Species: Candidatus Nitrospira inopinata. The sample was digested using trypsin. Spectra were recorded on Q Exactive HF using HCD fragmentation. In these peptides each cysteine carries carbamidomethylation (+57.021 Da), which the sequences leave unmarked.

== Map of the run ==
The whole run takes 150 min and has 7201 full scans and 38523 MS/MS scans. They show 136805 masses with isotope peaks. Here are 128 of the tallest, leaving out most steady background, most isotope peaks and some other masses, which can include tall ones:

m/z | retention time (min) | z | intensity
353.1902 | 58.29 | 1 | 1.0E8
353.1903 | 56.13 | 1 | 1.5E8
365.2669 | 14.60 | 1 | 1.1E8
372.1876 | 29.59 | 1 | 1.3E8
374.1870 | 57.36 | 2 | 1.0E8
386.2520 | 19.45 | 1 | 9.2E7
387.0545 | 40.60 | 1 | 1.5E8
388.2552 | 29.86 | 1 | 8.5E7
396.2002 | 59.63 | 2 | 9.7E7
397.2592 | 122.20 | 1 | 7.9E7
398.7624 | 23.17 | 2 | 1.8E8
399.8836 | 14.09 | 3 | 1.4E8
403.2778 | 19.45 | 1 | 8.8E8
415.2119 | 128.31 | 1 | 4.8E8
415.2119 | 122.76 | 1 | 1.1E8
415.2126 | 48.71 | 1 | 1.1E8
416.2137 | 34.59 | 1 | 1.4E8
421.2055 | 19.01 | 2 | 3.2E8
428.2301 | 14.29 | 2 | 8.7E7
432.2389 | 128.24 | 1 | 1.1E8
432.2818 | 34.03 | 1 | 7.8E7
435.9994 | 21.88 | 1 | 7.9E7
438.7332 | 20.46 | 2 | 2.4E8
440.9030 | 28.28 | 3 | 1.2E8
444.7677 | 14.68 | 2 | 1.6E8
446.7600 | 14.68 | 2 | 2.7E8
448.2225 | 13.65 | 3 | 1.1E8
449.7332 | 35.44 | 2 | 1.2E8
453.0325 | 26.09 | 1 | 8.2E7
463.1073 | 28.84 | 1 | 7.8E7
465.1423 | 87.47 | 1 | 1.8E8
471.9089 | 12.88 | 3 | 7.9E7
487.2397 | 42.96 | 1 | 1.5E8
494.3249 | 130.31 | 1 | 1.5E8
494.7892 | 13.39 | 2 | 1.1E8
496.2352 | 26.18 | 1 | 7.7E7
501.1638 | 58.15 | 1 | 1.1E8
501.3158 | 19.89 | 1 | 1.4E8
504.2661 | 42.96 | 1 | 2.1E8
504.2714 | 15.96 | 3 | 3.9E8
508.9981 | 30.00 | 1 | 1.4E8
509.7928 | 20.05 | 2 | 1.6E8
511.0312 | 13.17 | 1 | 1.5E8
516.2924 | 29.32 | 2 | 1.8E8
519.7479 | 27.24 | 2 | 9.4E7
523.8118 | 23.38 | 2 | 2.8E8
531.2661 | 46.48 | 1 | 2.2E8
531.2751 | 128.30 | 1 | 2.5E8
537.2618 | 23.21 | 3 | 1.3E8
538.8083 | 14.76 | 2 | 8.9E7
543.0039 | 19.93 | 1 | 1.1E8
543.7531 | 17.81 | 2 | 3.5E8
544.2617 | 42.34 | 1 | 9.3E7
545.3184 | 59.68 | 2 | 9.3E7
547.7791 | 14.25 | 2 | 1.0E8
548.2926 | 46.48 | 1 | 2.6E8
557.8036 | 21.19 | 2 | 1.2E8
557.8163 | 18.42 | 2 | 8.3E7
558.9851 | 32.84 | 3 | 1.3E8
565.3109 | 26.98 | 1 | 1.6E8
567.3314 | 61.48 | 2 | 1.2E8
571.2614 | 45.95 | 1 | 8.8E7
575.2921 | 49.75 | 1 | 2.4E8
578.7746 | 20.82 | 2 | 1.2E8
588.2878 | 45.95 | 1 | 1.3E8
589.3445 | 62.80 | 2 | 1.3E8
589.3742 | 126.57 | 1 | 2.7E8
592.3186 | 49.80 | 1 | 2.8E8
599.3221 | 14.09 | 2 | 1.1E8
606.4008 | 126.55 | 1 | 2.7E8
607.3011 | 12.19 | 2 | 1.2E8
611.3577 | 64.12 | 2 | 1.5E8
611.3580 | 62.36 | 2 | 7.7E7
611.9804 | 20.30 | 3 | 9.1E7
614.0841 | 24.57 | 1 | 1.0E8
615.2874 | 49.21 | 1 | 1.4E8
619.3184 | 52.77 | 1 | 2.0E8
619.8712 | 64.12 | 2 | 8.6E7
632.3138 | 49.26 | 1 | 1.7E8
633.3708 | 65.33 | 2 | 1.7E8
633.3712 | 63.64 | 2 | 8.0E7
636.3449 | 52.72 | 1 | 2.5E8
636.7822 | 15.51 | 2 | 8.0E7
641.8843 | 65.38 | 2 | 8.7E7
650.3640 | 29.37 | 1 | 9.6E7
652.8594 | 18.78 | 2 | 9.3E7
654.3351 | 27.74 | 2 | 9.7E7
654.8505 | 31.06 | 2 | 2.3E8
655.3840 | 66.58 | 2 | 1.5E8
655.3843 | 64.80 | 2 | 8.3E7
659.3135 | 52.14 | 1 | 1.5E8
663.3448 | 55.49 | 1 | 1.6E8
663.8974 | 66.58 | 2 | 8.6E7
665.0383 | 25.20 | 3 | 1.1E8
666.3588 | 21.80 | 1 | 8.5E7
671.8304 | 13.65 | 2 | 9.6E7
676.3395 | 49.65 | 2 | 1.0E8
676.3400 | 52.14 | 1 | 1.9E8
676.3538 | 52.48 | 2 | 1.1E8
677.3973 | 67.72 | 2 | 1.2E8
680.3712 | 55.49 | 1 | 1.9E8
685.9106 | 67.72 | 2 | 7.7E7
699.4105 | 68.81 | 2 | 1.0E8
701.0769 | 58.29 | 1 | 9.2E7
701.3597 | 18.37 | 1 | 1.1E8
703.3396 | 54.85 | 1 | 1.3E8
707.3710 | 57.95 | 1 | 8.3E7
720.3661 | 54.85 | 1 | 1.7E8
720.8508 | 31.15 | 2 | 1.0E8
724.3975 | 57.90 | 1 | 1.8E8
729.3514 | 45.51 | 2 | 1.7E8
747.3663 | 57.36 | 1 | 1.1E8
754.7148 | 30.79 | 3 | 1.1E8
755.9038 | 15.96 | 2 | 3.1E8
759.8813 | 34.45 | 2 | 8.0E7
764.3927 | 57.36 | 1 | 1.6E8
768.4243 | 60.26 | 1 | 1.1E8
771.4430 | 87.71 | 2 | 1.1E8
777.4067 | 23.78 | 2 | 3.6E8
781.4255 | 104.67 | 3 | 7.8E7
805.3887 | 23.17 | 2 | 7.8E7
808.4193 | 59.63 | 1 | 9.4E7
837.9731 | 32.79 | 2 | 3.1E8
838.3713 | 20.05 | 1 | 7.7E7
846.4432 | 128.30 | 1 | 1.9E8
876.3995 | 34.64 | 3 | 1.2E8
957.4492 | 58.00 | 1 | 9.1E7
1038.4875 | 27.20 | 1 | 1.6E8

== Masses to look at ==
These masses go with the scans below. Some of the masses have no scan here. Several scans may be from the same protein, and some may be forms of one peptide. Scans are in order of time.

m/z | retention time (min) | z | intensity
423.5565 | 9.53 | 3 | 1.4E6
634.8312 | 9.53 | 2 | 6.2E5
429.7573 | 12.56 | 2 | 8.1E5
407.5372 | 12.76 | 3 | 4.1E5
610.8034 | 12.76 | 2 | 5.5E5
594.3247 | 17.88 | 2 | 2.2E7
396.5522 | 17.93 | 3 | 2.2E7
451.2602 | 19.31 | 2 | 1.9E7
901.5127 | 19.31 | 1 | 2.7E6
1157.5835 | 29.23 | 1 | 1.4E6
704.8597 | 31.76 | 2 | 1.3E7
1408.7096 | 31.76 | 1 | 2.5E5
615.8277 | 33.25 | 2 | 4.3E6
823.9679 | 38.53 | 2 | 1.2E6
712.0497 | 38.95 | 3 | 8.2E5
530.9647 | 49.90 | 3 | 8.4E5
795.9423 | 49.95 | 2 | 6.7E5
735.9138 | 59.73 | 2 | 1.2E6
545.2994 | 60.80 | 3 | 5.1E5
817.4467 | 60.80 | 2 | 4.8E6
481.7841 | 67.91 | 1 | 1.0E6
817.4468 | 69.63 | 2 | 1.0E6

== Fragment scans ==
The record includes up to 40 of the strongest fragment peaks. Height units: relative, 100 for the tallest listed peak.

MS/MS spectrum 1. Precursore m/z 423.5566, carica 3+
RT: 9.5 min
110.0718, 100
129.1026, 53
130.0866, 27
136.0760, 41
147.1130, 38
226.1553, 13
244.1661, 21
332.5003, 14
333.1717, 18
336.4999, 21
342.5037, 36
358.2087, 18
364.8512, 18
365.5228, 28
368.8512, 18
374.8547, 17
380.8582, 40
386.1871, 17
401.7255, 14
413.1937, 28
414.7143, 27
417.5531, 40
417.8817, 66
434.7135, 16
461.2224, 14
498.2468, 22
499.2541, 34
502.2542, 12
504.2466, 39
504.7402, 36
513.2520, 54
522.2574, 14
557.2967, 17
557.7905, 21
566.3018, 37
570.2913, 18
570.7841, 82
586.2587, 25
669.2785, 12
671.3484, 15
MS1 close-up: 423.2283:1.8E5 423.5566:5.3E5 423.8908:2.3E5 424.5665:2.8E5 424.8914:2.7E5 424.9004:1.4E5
Best hit: HMREDRLSPK
Certainty: secure
Protein: Multidrug efflux system protein (acrB, A0A0S4KMK0, Candidatus Nitrospira)
Assigned peaks: 110.0718 [H immonium] | 417.8817 [precursor-NH3^3] | 513.2520 [b8^2] | 129.1026 [y1-H2O] | 417.5531 [precursor-H2O^3] | 504.2466 [b8-H2O^2] | 147.1130 [y1] | 566.3018 [y9^2] | 504.7402 [b8-NH3^2] | 413.1937 [b6^2] | 130.0866 [y1-NH3] | 244.1661 [y2] | 557.7905 [y9-NH3^2] | 358.2087 [y6^2] | 557.2967 [y9-H2O^2] | 461.2224 [b7-NH3^2] | 226.1553 [y2-H2O] | 669.2785 [b5]

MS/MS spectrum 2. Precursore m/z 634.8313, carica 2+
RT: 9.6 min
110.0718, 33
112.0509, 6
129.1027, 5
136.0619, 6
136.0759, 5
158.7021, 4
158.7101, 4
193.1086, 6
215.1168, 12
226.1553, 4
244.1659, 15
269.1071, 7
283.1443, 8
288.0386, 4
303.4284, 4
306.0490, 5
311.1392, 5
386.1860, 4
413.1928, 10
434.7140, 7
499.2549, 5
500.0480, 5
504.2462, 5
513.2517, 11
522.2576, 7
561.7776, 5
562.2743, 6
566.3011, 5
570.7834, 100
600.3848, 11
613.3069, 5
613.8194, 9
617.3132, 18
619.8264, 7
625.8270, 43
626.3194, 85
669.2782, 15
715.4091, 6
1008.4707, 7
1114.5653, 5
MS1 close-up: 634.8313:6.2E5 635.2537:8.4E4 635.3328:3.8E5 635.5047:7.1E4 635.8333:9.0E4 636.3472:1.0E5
Same neutral mass as scan 1, in a different charge state and at about the same time. Recurring here: that scan's b5, b6^2, b8^2, y2 and y9^2.
Best hit: HMREDRLSPK
Certainty: secure
Protein: Multidrug efflux system protein (acrB, A0A0S4KMK0, Candidatus Nitrospira)
Assigned peaks: 626.3194 [precursor-NH3^2] | 625.8270 [precursor-H2O^2] | 110.0718 [H immonium] | 669.2782 [b5] | 244.1659 [y2] | 600.3848 [y5] | 513.2517 [b8^2] | 413.1928 [b6^2] | 269.1071 [b2] | 1008.4707 [b8-NH3] | 562.2743 [b9^2 isotope] | 715.4091 [y6] | 561.7776 [b9^2] | 1114.5653 [y9-NH3] | 566.3011 [y9^2] | 129.1027 [y1-H2O] | 504.2462 [b8-H2O^2] | 226.1553 [y2-H2O]

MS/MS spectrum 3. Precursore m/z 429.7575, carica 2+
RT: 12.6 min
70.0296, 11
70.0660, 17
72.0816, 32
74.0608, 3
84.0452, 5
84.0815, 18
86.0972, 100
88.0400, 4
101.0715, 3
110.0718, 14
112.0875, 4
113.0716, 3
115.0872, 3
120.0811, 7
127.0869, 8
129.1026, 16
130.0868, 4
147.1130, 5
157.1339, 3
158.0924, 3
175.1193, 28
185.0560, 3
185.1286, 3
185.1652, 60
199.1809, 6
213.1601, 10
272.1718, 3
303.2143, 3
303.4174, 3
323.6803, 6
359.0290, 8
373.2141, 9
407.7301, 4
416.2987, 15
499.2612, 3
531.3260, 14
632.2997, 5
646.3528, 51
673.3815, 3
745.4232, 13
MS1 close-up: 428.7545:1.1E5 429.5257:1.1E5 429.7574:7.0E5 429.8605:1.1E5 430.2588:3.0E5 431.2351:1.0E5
Best hit: LVDDLKR
Certainty: secure
Protein: Multidrug efflux system protein (acrB, A0A0S4KMK0, Candidatus Nitrospira)
Assigned peaks: 86.0972 [L/I immonium] | 185.1652 [a2] | 646.3528 [y5] | 72.0816 [V immonium] | 175.1193 [y1] | 84.0815 [K-NH3 immonium] | 416.2987 [y3] | 531.3260 [y4] | 745.4232 [y6] | 213.1601 [b2] | 373.2141 [y6^2] | 323.6803 [y5^2] | 88.0400 [D immonium] | 112.0875 [R-NH3 immonium] | 303.2143 [y2] | 158.0924 [y1-NH3]

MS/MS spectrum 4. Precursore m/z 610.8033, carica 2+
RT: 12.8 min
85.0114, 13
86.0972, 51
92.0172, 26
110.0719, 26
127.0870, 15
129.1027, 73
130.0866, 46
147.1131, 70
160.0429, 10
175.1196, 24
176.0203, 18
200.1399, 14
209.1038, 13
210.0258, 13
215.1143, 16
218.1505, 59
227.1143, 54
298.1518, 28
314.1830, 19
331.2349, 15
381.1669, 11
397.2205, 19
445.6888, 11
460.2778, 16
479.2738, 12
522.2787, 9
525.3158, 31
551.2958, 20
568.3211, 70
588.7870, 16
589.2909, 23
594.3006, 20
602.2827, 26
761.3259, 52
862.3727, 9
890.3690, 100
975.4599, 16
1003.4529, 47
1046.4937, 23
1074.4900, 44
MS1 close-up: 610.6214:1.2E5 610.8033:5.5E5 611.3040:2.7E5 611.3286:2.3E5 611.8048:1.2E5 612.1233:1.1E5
Best hit: TREQMDELAK
Certainty: probable
Protein: Multidrug efflux system protein (acrB, A0A0S4KMK0, Candidatus Nitrospira)
Assigned peaks: 890.3690 [b7] | 129.1027 [y1-H2O] | 147.1131 [y1] | 218.1505 [y2] | 761.3259 [b6] | 86.0972 [L/I immonium] | 1003.4529 [b8] | 130.0866 [y1-NH3] | 1074.4900 [b9] | 602.2827 [precursor-NH3^2] | 1046.4937 [a9] | 460.2778 [y4] | 975.4599 [a8] | 331.2349 [y3] | 200.1399 [y2-H2O] | 445.6888 [b7^2] | 381.1669 [b6^2] | 862.3727 [a7]

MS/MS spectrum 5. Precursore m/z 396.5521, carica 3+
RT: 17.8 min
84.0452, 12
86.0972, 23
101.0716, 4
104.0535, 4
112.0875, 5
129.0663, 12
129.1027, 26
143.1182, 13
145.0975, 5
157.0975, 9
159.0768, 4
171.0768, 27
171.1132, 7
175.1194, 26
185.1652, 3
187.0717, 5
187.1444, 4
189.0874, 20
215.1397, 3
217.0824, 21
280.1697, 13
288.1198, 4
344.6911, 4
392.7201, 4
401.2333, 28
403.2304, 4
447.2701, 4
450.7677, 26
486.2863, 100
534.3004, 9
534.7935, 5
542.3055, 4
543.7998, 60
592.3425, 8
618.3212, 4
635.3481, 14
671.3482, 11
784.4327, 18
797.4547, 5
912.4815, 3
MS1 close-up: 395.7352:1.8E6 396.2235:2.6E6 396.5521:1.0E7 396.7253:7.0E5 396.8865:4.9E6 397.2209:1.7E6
Best hit: TDAVLERVER
Certainty: secure
Protein: Multidrug efflux system protein (acrB, A0A0S4KMK0, Candidatus Nitrospira)
Assigned peaks: 486.2863 [y8^2] | 543.7998 [y9^2] | 401.2333 [y6^2] | 450.7677 [y7^2] | 175.1194 [y1] | 86.0972 [L/I immonium] | 217.0824 [b2] | 189.0874 [a2] | 784.4327 [y6-NH3] | 143.1182 [int AV-CO] | 280.1697 [y4^2] | 84.0452 [E-H2O immonium] | 671.3482 [y5-NH3] | 171.1132 [int AV] | 534.7935 [y9-H2O^2] | 112.0875 [R-NH3 immonium] | 187.0717 [int DA] | 542.3055 [y4-NH3] | 288.1198 [b3] | 159.0768 [int DA-CO] | 344.6911 [y5^2] | 403.2304 [y3] | 392.7201 [y6-NH3^2]

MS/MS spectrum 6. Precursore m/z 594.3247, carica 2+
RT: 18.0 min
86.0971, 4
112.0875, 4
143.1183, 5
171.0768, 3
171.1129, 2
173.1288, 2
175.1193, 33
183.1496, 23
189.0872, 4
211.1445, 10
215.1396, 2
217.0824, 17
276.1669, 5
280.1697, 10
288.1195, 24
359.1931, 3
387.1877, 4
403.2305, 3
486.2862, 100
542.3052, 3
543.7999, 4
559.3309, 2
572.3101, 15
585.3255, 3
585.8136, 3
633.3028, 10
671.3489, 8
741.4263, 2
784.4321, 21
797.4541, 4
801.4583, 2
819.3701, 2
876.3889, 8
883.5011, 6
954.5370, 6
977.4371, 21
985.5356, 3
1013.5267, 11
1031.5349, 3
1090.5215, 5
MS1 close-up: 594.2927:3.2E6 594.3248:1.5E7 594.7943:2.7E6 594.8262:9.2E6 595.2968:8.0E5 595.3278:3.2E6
Same neutral mass as scan 5, in a different charge state and at about the same time. Shared peaks include that scan's b2, b3, y1, y3, y8^2 and y9^2.
Best hit: TDAVLERVER
Certainty: secure
Protein: Multidrug efflux system protein (acrB, A0A0S4KMK0, Candidatus Nitrospira)
Assigned peaks: 486.2862 [y8^2] | 175.1193 [y1] | 288.1195 [b3] | 784.4321 [y6-NH3] | 217.0824 [b2] | 1013.5267 [b9] | 671.3489 [y5-NH3] | 883.5011 [y7-NH3] | 954.5370 [y8-NH3] | 143.1183 [int AV-CO] | 86.0971 [L/I immonium] | 387.1877 [b4] | 112.0875 [R-NH3 immonium] | 543.7999 [y9^2] | 189.0872 [a2] | 403.2305 [y3] | 985.5356 [a9] | 542.3052 [y4-NH3] | 359.1931 [a4] | 585.8136 [precursor-NH3^2] | 171.1129 [int AV] | 559.3309 [y4] | 801.4583 [y6]

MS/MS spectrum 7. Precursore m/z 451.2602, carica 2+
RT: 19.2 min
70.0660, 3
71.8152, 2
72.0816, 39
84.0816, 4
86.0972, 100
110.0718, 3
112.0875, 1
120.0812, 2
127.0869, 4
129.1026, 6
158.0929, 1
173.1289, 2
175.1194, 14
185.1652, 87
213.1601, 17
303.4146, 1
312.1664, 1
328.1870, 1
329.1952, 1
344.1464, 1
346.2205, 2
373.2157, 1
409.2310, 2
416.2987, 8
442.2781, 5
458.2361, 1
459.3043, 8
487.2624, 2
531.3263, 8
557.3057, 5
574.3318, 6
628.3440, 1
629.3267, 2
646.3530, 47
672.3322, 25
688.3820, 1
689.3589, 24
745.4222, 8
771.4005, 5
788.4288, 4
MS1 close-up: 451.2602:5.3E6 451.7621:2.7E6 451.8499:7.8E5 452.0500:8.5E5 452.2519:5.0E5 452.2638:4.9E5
Compared with scan 3, the neutral mass is about 43.01 Da heavier. The peaks in common include that scan's b2 and y1. Moved by the same mass: scan 3's y2 to 346.2205, y3 to 459.3043, y4 to 574.3318, y5 to 689.3589, y6 to 788.4288.
Best hit: LVDDLK[Carbamyl]R
Certainty: probable
Protein: Multidrug efflux system protein (acrB, A0A0S4KMK0, Candidatus Nitrospira)
Assigned peaks: 86.0972 [L/I immonium] | 185.1652 [a2] | 72.0816 [V immonium] | 672.3322 [y5-NH3] | 689.3589 [y5] | 213.1601 [b2] | 175.1194 [y1] | 459.3043 [y3] | 574.3318 [y4] | 771.4005 [y6-NH3] | 557.3057 [y4-NH3] | 442.2781 [y3-NH3] | 788.4288 [y6] | 346.2205 [y2] | 329.1952 [y2-NH3] | 328.1870 [b3] | 158.0929 [y1-NH3] | 112.0875 [R-NH3 immonium] | 344.1464 [int DDL]

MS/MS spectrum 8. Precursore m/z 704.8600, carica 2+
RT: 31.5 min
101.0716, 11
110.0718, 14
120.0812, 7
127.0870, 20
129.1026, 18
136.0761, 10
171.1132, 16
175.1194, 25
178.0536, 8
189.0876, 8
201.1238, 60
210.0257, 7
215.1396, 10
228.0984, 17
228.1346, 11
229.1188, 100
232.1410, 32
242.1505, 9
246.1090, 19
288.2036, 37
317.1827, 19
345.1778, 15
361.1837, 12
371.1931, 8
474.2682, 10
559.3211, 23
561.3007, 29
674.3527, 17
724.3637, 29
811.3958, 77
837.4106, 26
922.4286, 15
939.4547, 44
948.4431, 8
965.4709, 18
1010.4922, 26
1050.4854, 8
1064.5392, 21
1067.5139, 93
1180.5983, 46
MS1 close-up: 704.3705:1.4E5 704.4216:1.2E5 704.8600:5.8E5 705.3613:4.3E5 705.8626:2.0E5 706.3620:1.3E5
Best hit: VELGAQSYSLEGR
Certainty: secure
Protein: Multidrug efflux system protein (acrB, A0A0S4KMK0, Candidatus Nitrospira)
Assigned peaks: 229.1188 [b2] | 1067.5139 [y10] | 811.3958 [y7] | 201.1238 [a2] | 1180.5983 [y11] | 939.4547 [y8] | 232.1410 [y2] | 561.3007 [y5] | 724.3637 [y6] | 1010.4922 [y9] | 175.1194 [y1] | 171.1132 [int LG] | 922.4286 [y8-NH3] | 361.1837 [y3] | 101.0716 [Q immonium] | 474.2682 [y4] | 136.0761 [Y immonium] | 242.1505 [int LGA] | 371.1931 [int ELGA] | 1050.4854 [y10-NH3]

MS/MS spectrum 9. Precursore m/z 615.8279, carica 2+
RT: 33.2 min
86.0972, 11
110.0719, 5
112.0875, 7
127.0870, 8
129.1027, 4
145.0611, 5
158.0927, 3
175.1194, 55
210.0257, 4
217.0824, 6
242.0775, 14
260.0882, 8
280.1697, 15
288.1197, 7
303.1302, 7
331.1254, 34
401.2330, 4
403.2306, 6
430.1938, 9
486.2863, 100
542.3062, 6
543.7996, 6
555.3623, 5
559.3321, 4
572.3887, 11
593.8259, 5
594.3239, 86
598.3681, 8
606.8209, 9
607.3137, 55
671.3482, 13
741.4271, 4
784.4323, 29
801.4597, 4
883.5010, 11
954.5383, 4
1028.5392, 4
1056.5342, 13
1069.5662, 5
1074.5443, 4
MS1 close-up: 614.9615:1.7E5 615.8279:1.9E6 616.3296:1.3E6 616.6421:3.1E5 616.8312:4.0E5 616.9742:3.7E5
Compared with scan 6, this peptide measures about 43.01 Da heavier. The peaks in common include that scan's y1, y3, y4, y6, y8^2 and y9^2. Moved by the same mass: scan 6's b2 to 260.0882, b3 to 331.1254, b4 to 430.1938, b9 to 1056.5342.
Best hit: [Carbamyl]-TDAVLERVER
Certainty: probable
Protein: Multidrug efflux system protein (acrB, A0A0S4KMK0, Candidatus Nitrospira)
Assigned peaks: 486.2863 [y8^2] | 607.3137 [precursor-NH3^2] | 175.1194 [y1] | 331.1254 [b3] | 784.4323 [y6-NH3] | 242.0775 [b2-H2O] | 1056.5342 [b9] | 671.3482 [y5-NH3] | 883.5010 [y7-NH3] | 86.0972 [L/I immonium] | 606.8209 [precursor-H2O^2] | 430.1938 [b4] | 260.0882 [b2] | 112.0875 [R-NH3 immonium] | 303.1302 [a3] | 403.2306 [y3] | 543.7996 [y9^2] | 542.3062 [y4-NH3] | 1069.5662 [y9-NH3] | 145.0611 [b1] | 954.5383 [y8-NH3] | 1028.5392 [a9] | 801.4597 [y6] | 559.3321 [y4] | 401.2330 [y6^2] | 158.0927 [y1-NH3]

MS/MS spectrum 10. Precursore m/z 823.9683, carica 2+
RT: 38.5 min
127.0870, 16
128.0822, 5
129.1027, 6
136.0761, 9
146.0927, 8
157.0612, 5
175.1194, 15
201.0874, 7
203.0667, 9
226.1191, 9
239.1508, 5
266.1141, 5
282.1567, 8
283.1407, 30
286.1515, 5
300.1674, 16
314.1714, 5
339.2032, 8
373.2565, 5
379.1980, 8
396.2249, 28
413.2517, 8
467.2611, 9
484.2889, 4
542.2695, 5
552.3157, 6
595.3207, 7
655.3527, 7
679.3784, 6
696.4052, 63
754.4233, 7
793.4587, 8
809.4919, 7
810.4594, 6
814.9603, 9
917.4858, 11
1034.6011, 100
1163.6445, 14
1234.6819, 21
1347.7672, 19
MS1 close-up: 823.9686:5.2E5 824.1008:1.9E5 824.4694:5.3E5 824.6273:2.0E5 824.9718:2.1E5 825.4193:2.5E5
Best hit: QK[Carbamyl]LAEPQLPPEVVR
Certainty: favoured
Alternatives: [Carbamyl]-QKLAEPQLPPEVVR [outside chance]
These differ only in where the modification sits.
Protein: Multidrug efflux system protein (acrB, A0A0S4KMK0, Candidatus Nitrospira)
Assigned peaks, assuming the first: 1034.6011 [y9] | 696.4052 [y6] | 283.1407 [b2-NH3] | 396.2249 [b3-NH3] | 1234.6819 [y11] | 1347.7672 [y12] | 300.1674 [b2] | 175.1194 [y1] | 1163.6445 [y10] | 226.1191 [int PQ] | 814.9603 [precursor-H2O^2] | 467.2611 [b4-NH3] | 413.2517 [b3] | 339.2032 [int PQL] | 282.1567 [b2-H2O] | 809.4919 [y7] | 201.0874 [int AE] | 595.3207 [b5-H2O] | 679.3784 [y6-NH3] | 373.2565 [y3] | 314.1714 [int LAE] | 484.2889 [b4]

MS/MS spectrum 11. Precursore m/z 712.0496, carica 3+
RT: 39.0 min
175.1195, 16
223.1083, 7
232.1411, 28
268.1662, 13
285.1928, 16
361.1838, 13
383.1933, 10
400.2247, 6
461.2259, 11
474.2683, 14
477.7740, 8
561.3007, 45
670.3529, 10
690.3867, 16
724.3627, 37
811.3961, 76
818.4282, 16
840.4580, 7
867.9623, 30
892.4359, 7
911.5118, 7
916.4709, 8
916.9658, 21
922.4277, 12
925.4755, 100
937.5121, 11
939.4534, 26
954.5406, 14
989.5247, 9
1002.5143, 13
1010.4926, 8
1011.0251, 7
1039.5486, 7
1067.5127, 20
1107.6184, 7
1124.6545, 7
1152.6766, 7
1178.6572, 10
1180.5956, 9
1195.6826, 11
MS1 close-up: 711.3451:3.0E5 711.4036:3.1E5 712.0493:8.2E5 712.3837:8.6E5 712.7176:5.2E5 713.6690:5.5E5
Relative to scan 8, the neutral mass is about 725.42 Da heavier. The peaks in common include scan 8's y4, y5, y6, y7, y8, y9, y10 and y11. Moved by the same mass: scan 8's b2 to 954.5406 (b8 here).
Best hit: LK[Carbamyl]DVARVELGAQSYSLEGR
Certainty: probable
Alternatives: [Carbamyl]-LKDVARVELGAQSYSLEGR [outside chance]
These differ only in where the modification sits.
Protein: Multidrug efflux system protein (acrB, A0A0S4KMK0, Candidatus Nitrospira)
Assigned peaks, assuming the first: 925.4755 [y17^2] | 811.3961 [y7] | 561.3007 [y5] | 724.3627 [y6] | 867.9623 [y16^2] | 232.1411 [y2] | 939.4534 [y8] | 916.9658 [y17-NH3^2] | 1067.5127 [y10] | 175.1195 [y1] | 285.1928 [b2] | 818.4282 [y15^2] | 474.2683 [y4] | 954.5406 [b8] | 1002.5143 [y18-NH3^2] | 361.1838 [y3] | 268.1662 [b2-NH3] | 922.4277 [y8-NH3] | 937.5121 [b8-NH3] | 461.2259 [y8-H2O^2] | 1195.6826 [b11] | 383.1933 [b3-NH3] | 1178.6572 [b11-NH3] | 1180.5956 [y11] | 1010.4926 [y9] | 477.7740 [b8^2] | 916.4709 [y17-H2O^2] | 1124.6545 [b10] | 1011.0251 [y18^2] | 1107.6184 [b10-NH3] | 400.2247 [b3]

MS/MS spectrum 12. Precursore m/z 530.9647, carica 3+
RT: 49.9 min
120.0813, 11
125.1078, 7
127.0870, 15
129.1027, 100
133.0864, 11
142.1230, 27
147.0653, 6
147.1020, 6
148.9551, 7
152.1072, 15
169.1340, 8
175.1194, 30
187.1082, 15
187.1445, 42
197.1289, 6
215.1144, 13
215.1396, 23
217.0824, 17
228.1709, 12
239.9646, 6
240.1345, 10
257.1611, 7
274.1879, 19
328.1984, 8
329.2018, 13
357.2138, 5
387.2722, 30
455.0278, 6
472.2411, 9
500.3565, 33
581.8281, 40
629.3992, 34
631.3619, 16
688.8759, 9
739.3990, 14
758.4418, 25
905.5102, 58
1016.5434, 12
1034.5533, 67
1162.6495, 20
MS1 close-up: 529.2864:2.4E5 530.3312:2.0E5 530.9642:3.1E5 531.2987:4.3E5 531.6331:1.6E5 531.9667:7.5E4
Best hit: LTDVKEFEELIVR
Certainty: secure
Protein: Multidrug efflux system protein (acrB, A0A0S4KMK0, Candidatus Nitrospira)
Assigned peaks: 1034.5533 [y8] | 905.5102 [y7] | 187.1445 [a2] | 581.8281 [y9^2] | 629.3992 [y5] | 500.3565 [y4] | 175.1194 [y1] | 387.2722 [y3] | 758.4418 [y6] | 215.1396 [b2] | 1162.6495 [y9] | 274.1879 [y2] | 217.0824 [int TD] | 631.3619 [y10^2] | 739.3990 [y12^2] | 1016.5434 [y8-H2O] | 228.1709 [int VK] | 120.0813 [F immonium] | 688.8759 [y11^2] | 472.2411 [int DVKE] | 257.1611 [y2-NH3] | 197.1289 [b2-H2O] | 357.2138 [int VKE]

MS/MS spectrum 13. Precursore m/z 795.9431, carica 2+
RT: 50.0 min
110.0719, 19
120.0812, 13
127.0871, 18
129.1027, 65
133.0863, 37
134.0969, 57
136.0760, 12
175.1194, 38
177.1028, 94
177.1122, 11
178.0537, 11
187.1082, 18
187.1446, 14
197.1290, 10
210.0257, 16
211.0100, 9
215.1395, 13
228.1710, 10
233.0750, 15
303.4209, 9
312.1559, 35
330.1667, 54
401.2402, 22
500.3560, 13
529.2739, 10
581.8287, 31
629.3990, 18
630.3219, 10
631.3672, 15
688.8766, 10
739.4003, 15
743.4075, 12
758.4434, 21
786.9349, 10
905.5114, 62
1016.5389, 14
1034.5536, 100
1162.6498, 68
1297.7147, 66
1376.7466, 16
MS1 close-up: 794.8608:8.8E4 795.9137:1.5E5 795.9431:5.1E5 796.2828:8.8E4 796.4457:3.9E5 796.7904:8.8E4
The same neutral mass as scan 12, in a different charge state and at about the same time. Recurring here: scan 12's y6, y7, y8, y9, y9^2, y10^2, y11^2 and y12^2.
Best hit: LTDVKEFEELIVR
Certainty: secure
Protein: Multidrug efflux system protein (acrB, A0A0S4KMK0, Candidatus Nitrospira)
Assigned peaks: 1034.5536 [y8] | 1162.6498 [y9] | 905.5114 [y7] | 330.1667 [b3] | 175.1194 [y1] | 312.1559 [b3-H2O] | 581.8287 [y9^2] | 758.4434 [y6] | 629.3990 [y5] | 1376.7466 [y11] | 739.4003 [y12^2] | 631.3672 [y10^2] | 1016.5389 [y8-H2O] | 187.1446 [a2] | 500.3560 [y4] | 215.1395 [b2] | 120.0812 [F immonium] | 786.9349 [precursor-H2O^2] | 197.1290 [b2-H2O] | 688.8766 [y11^2] | 228.1710 [int VK]

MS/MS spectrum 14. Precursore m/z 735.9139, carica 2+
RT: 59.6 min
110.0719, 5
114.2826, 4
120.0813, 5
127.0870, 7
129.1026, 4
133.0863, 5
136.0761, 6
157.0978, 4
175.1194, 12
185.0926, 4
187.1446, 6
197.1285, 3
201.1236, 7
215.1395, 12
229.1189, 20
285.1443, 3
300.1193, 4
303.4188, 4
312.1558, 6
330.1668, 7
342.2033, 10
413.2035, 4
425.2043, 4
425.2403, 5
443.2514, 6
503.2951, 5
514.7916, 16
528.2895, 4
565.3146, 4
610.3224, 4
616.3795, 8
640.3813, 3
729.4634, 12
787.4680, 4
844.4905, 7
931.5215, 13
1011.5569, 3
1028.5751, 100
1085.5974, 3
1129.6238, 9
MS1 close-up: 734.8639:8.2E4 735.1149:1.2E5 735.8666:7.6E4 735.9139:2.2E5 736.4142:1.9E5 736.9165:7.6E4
Best hit: LDLTPSDIINTIR
Certainty: secure
Protein: Multidrug efflux system protein (acrB, A0A0S4KMK0, Candidatus Nitrospira)
Assigned peaks: 1028.5751 [y9] | 229.1189 [b2] | 514.7916 [y9^2] | 931.5215 [y8] | 175.1194 [y1] | 729.4634 [y6] | 215.1395 [int LT] | 342.2033 [b3] | 1129.6238 [y10] | 616.3795 [y5] | 844.4905 [y7] | 330.1668 [int DLT] | 201.1236 [a2] | 443.2514 [b4] | 312.1558 [int DLT-H2O] | 187.1446 [int LT-CO] | 425.2403 [b4-H2O] | 503.2951 [y4] | 300.1193 [int PSD] | 157.0978 [int PS-CO] | 413.2035 [int PSDI] | 185.0926 [int PS] | 565.3146 [y10^2] | 1011.5569 [y9-NH3] | 197.1285 [int LT-H2O]

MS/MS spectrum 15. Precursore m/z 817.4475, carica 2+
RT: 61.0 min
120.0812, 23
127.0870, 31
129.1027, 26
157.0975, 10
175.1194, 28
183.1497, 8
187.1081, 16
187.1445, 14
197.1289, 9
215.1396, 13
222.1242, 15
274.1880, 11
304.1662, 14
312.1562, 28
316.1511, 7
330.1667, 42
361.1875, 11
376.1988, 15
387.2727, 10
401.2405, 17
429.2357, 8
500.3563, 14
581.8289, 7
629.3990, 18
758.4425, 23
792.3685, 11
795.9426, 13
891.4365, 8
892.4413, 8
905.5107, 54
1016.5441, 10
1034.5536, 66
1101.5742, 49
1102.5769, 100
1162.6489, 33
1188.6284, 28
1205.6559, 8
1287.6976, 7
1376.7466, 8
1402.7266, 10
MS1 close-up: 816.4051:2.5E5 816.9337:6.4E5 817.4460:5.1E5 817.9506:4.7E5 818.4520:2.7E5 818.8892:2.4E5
Against scan 12, the neutral mass is about 43.01 Da heavier. The peaks in common include that scan's y1, y2, y3, y4, y5, y6, y7 and y8. Moved by the same mass: that scan's y9 to 1205.6559.
Best hit: LTDVK[Carbamyl]EFEELIVR
Certainty: probable
Protein: Multidrug efflux system protein (acrB, A0A0S4KMK0, Candidatus Nitrospira)
Assigned peaks: 1034.5536 [y8] | 905.5107 [y7] | 330.1667 [b3] | 312.1562 [b3-H2O] | 1188.6284 [y9-NH3] | 175.1194 [y1] | 758.4425 [y6] | 120.0812 [F immonium] | 629.3990 [y5] | 401.2405 [a4] | 187.1445 [a2] | 500.3563 [y4] | 215.1396 [b2] | 274.1880 [y2] | 387.2727 [y3] | 1016.5441 [y8-H2O] | 1402.7266 [y11-NH3] | 197.1289 [b2-H2O] | 429.2357 [b4] | 1205.6559 [y9] | 316.1511 [int TDV] | 1287.6976 [y10-NH3]

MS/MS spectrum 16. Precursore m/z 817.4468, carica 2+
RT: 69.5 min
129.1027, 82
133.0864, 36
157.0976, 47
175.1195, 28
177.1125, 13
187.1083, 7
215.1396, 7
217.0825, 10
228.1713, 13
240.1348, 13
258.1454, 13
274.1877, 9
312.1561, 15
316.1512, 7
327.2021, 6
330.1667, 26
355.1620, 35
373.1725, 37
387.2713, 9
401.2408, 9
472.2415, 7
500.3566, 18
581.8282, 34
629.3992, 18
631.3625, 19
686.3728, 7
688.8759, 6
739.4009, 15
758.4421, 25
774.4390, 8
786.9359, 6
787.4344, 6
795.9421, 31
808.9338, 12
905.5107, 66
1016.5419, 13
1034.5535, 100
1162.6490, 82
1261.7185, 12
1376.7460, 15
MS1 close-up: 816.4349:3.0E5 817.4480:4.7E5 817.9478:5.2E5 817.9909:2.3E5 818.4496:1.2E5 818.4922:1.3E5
Same precursor as scan 15, but 8 min later. A modification may sit on another residue here, which would move the fragments between the two sites. The peaks in common include scan 15's y1, y2, y3, y4, y5, y6, y7 and y8.
Best hit: [Carbamyl]-LTDVKEFEELIVR
Certainty: probable
Protein: Multidrug efflux system protein (acrB, A0A0S4KMK0, Candidatus Nitrospira)
Assigned peaks: 1034.5535 [y8] | 129.1027 [a1] | 1162.6490 [y9] | 905.5107 [y7] | 157.0976 [b1] | 373.1725 [b3] | 355.1620 [b3-H2O] | 581.8282 [y9^2] | 175.1195 [y1] | 758.4421 [y6] | 631.3625 [y10^2] | 629.3992 [y5] | 500.3566 [y4] | 739.4009 [y12^2] | 1376.7460 [y11] | 240.1348 [b2-H2O] | 1016.5419 [y8-H2O] | 228.1713 [int VK] | 258.1454 [b2] | 1261.7185 [y10] | 808.9338 [precursor-NH3^2] | 217.0825 [int TD] | 274.1877 [y2] | 387.2713 [y3] | 472.2415 [b4] | 316.1512 [int TDV] | 688.8759 [y11^2]

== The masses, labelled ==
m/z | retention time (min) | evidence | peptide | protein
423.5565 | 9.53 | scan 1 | HMREDRLSPK | acrB
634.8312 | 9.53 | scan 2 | HMREDRLSPK | acrB
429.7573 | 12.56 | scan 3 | LVDDLKR | acrB
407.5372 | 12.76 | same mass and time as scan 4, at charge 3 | TREQMDELAK | acrB
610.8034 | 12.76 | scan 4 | TREQMDELAK | acrB
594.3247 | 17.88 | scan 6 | TDAVLERVER | acrB
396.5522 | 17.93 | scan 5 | TDAVLERVER | acrB
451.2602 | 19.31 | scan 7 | LVDDLK[Carbamyl]R | acrB
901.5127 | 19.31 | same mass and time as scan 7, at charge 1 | LVDDLK[Carbamyl]R | acrB
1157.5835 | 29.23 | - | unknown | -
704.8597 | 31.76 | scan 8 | VELGAQSYSLEGR | acrB
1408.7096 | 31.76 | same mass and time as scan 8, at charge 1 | VELGAQSYSLEGR | acrB
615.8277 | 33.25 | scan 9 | [Carbamyl]-TDAVLERVER | acrB
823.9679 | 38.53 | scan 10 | QK[Carbamyl]LAEPQLPPEVVR (site uncertain) | acrB
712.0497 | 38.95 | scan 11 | LK[Carbamyl]DVARVELGAQSYSLEGR (site uncertain) | acrB
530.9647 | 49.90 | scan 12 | LTDVKEFEELIVR | acrB
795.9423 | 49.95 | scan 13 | LTDVKEFEELIVR | acrB
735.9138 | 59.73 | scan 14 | LDLTPSDIINTIR | acrB
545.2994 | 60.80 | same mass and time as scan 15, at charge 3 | LTDVK[Carbamyl]EFEELIVR | acrB
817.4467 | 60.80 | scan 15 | LTDVK[Carbamyl]EFEELIVR | acrB
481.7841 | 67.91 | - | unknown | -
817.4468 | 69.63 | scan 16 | [Carbamyl]-LTDVKEFEELIVR | acrB

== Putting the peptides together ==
- Scans 1, 2, 3, 4, 5, 6, 7, 8, 9, 10, 11, 12, 13, 14, 15 and 16: 9 peptides of Multidrug efflux system protein (acrB, A0A0S4KMK0, Candidatus Nitrospira). These scans cover residues 112-125, 163-169, 198-210, 242-254, 264-282, 308-317, 421-430 and 584-593 of its 1049 residues.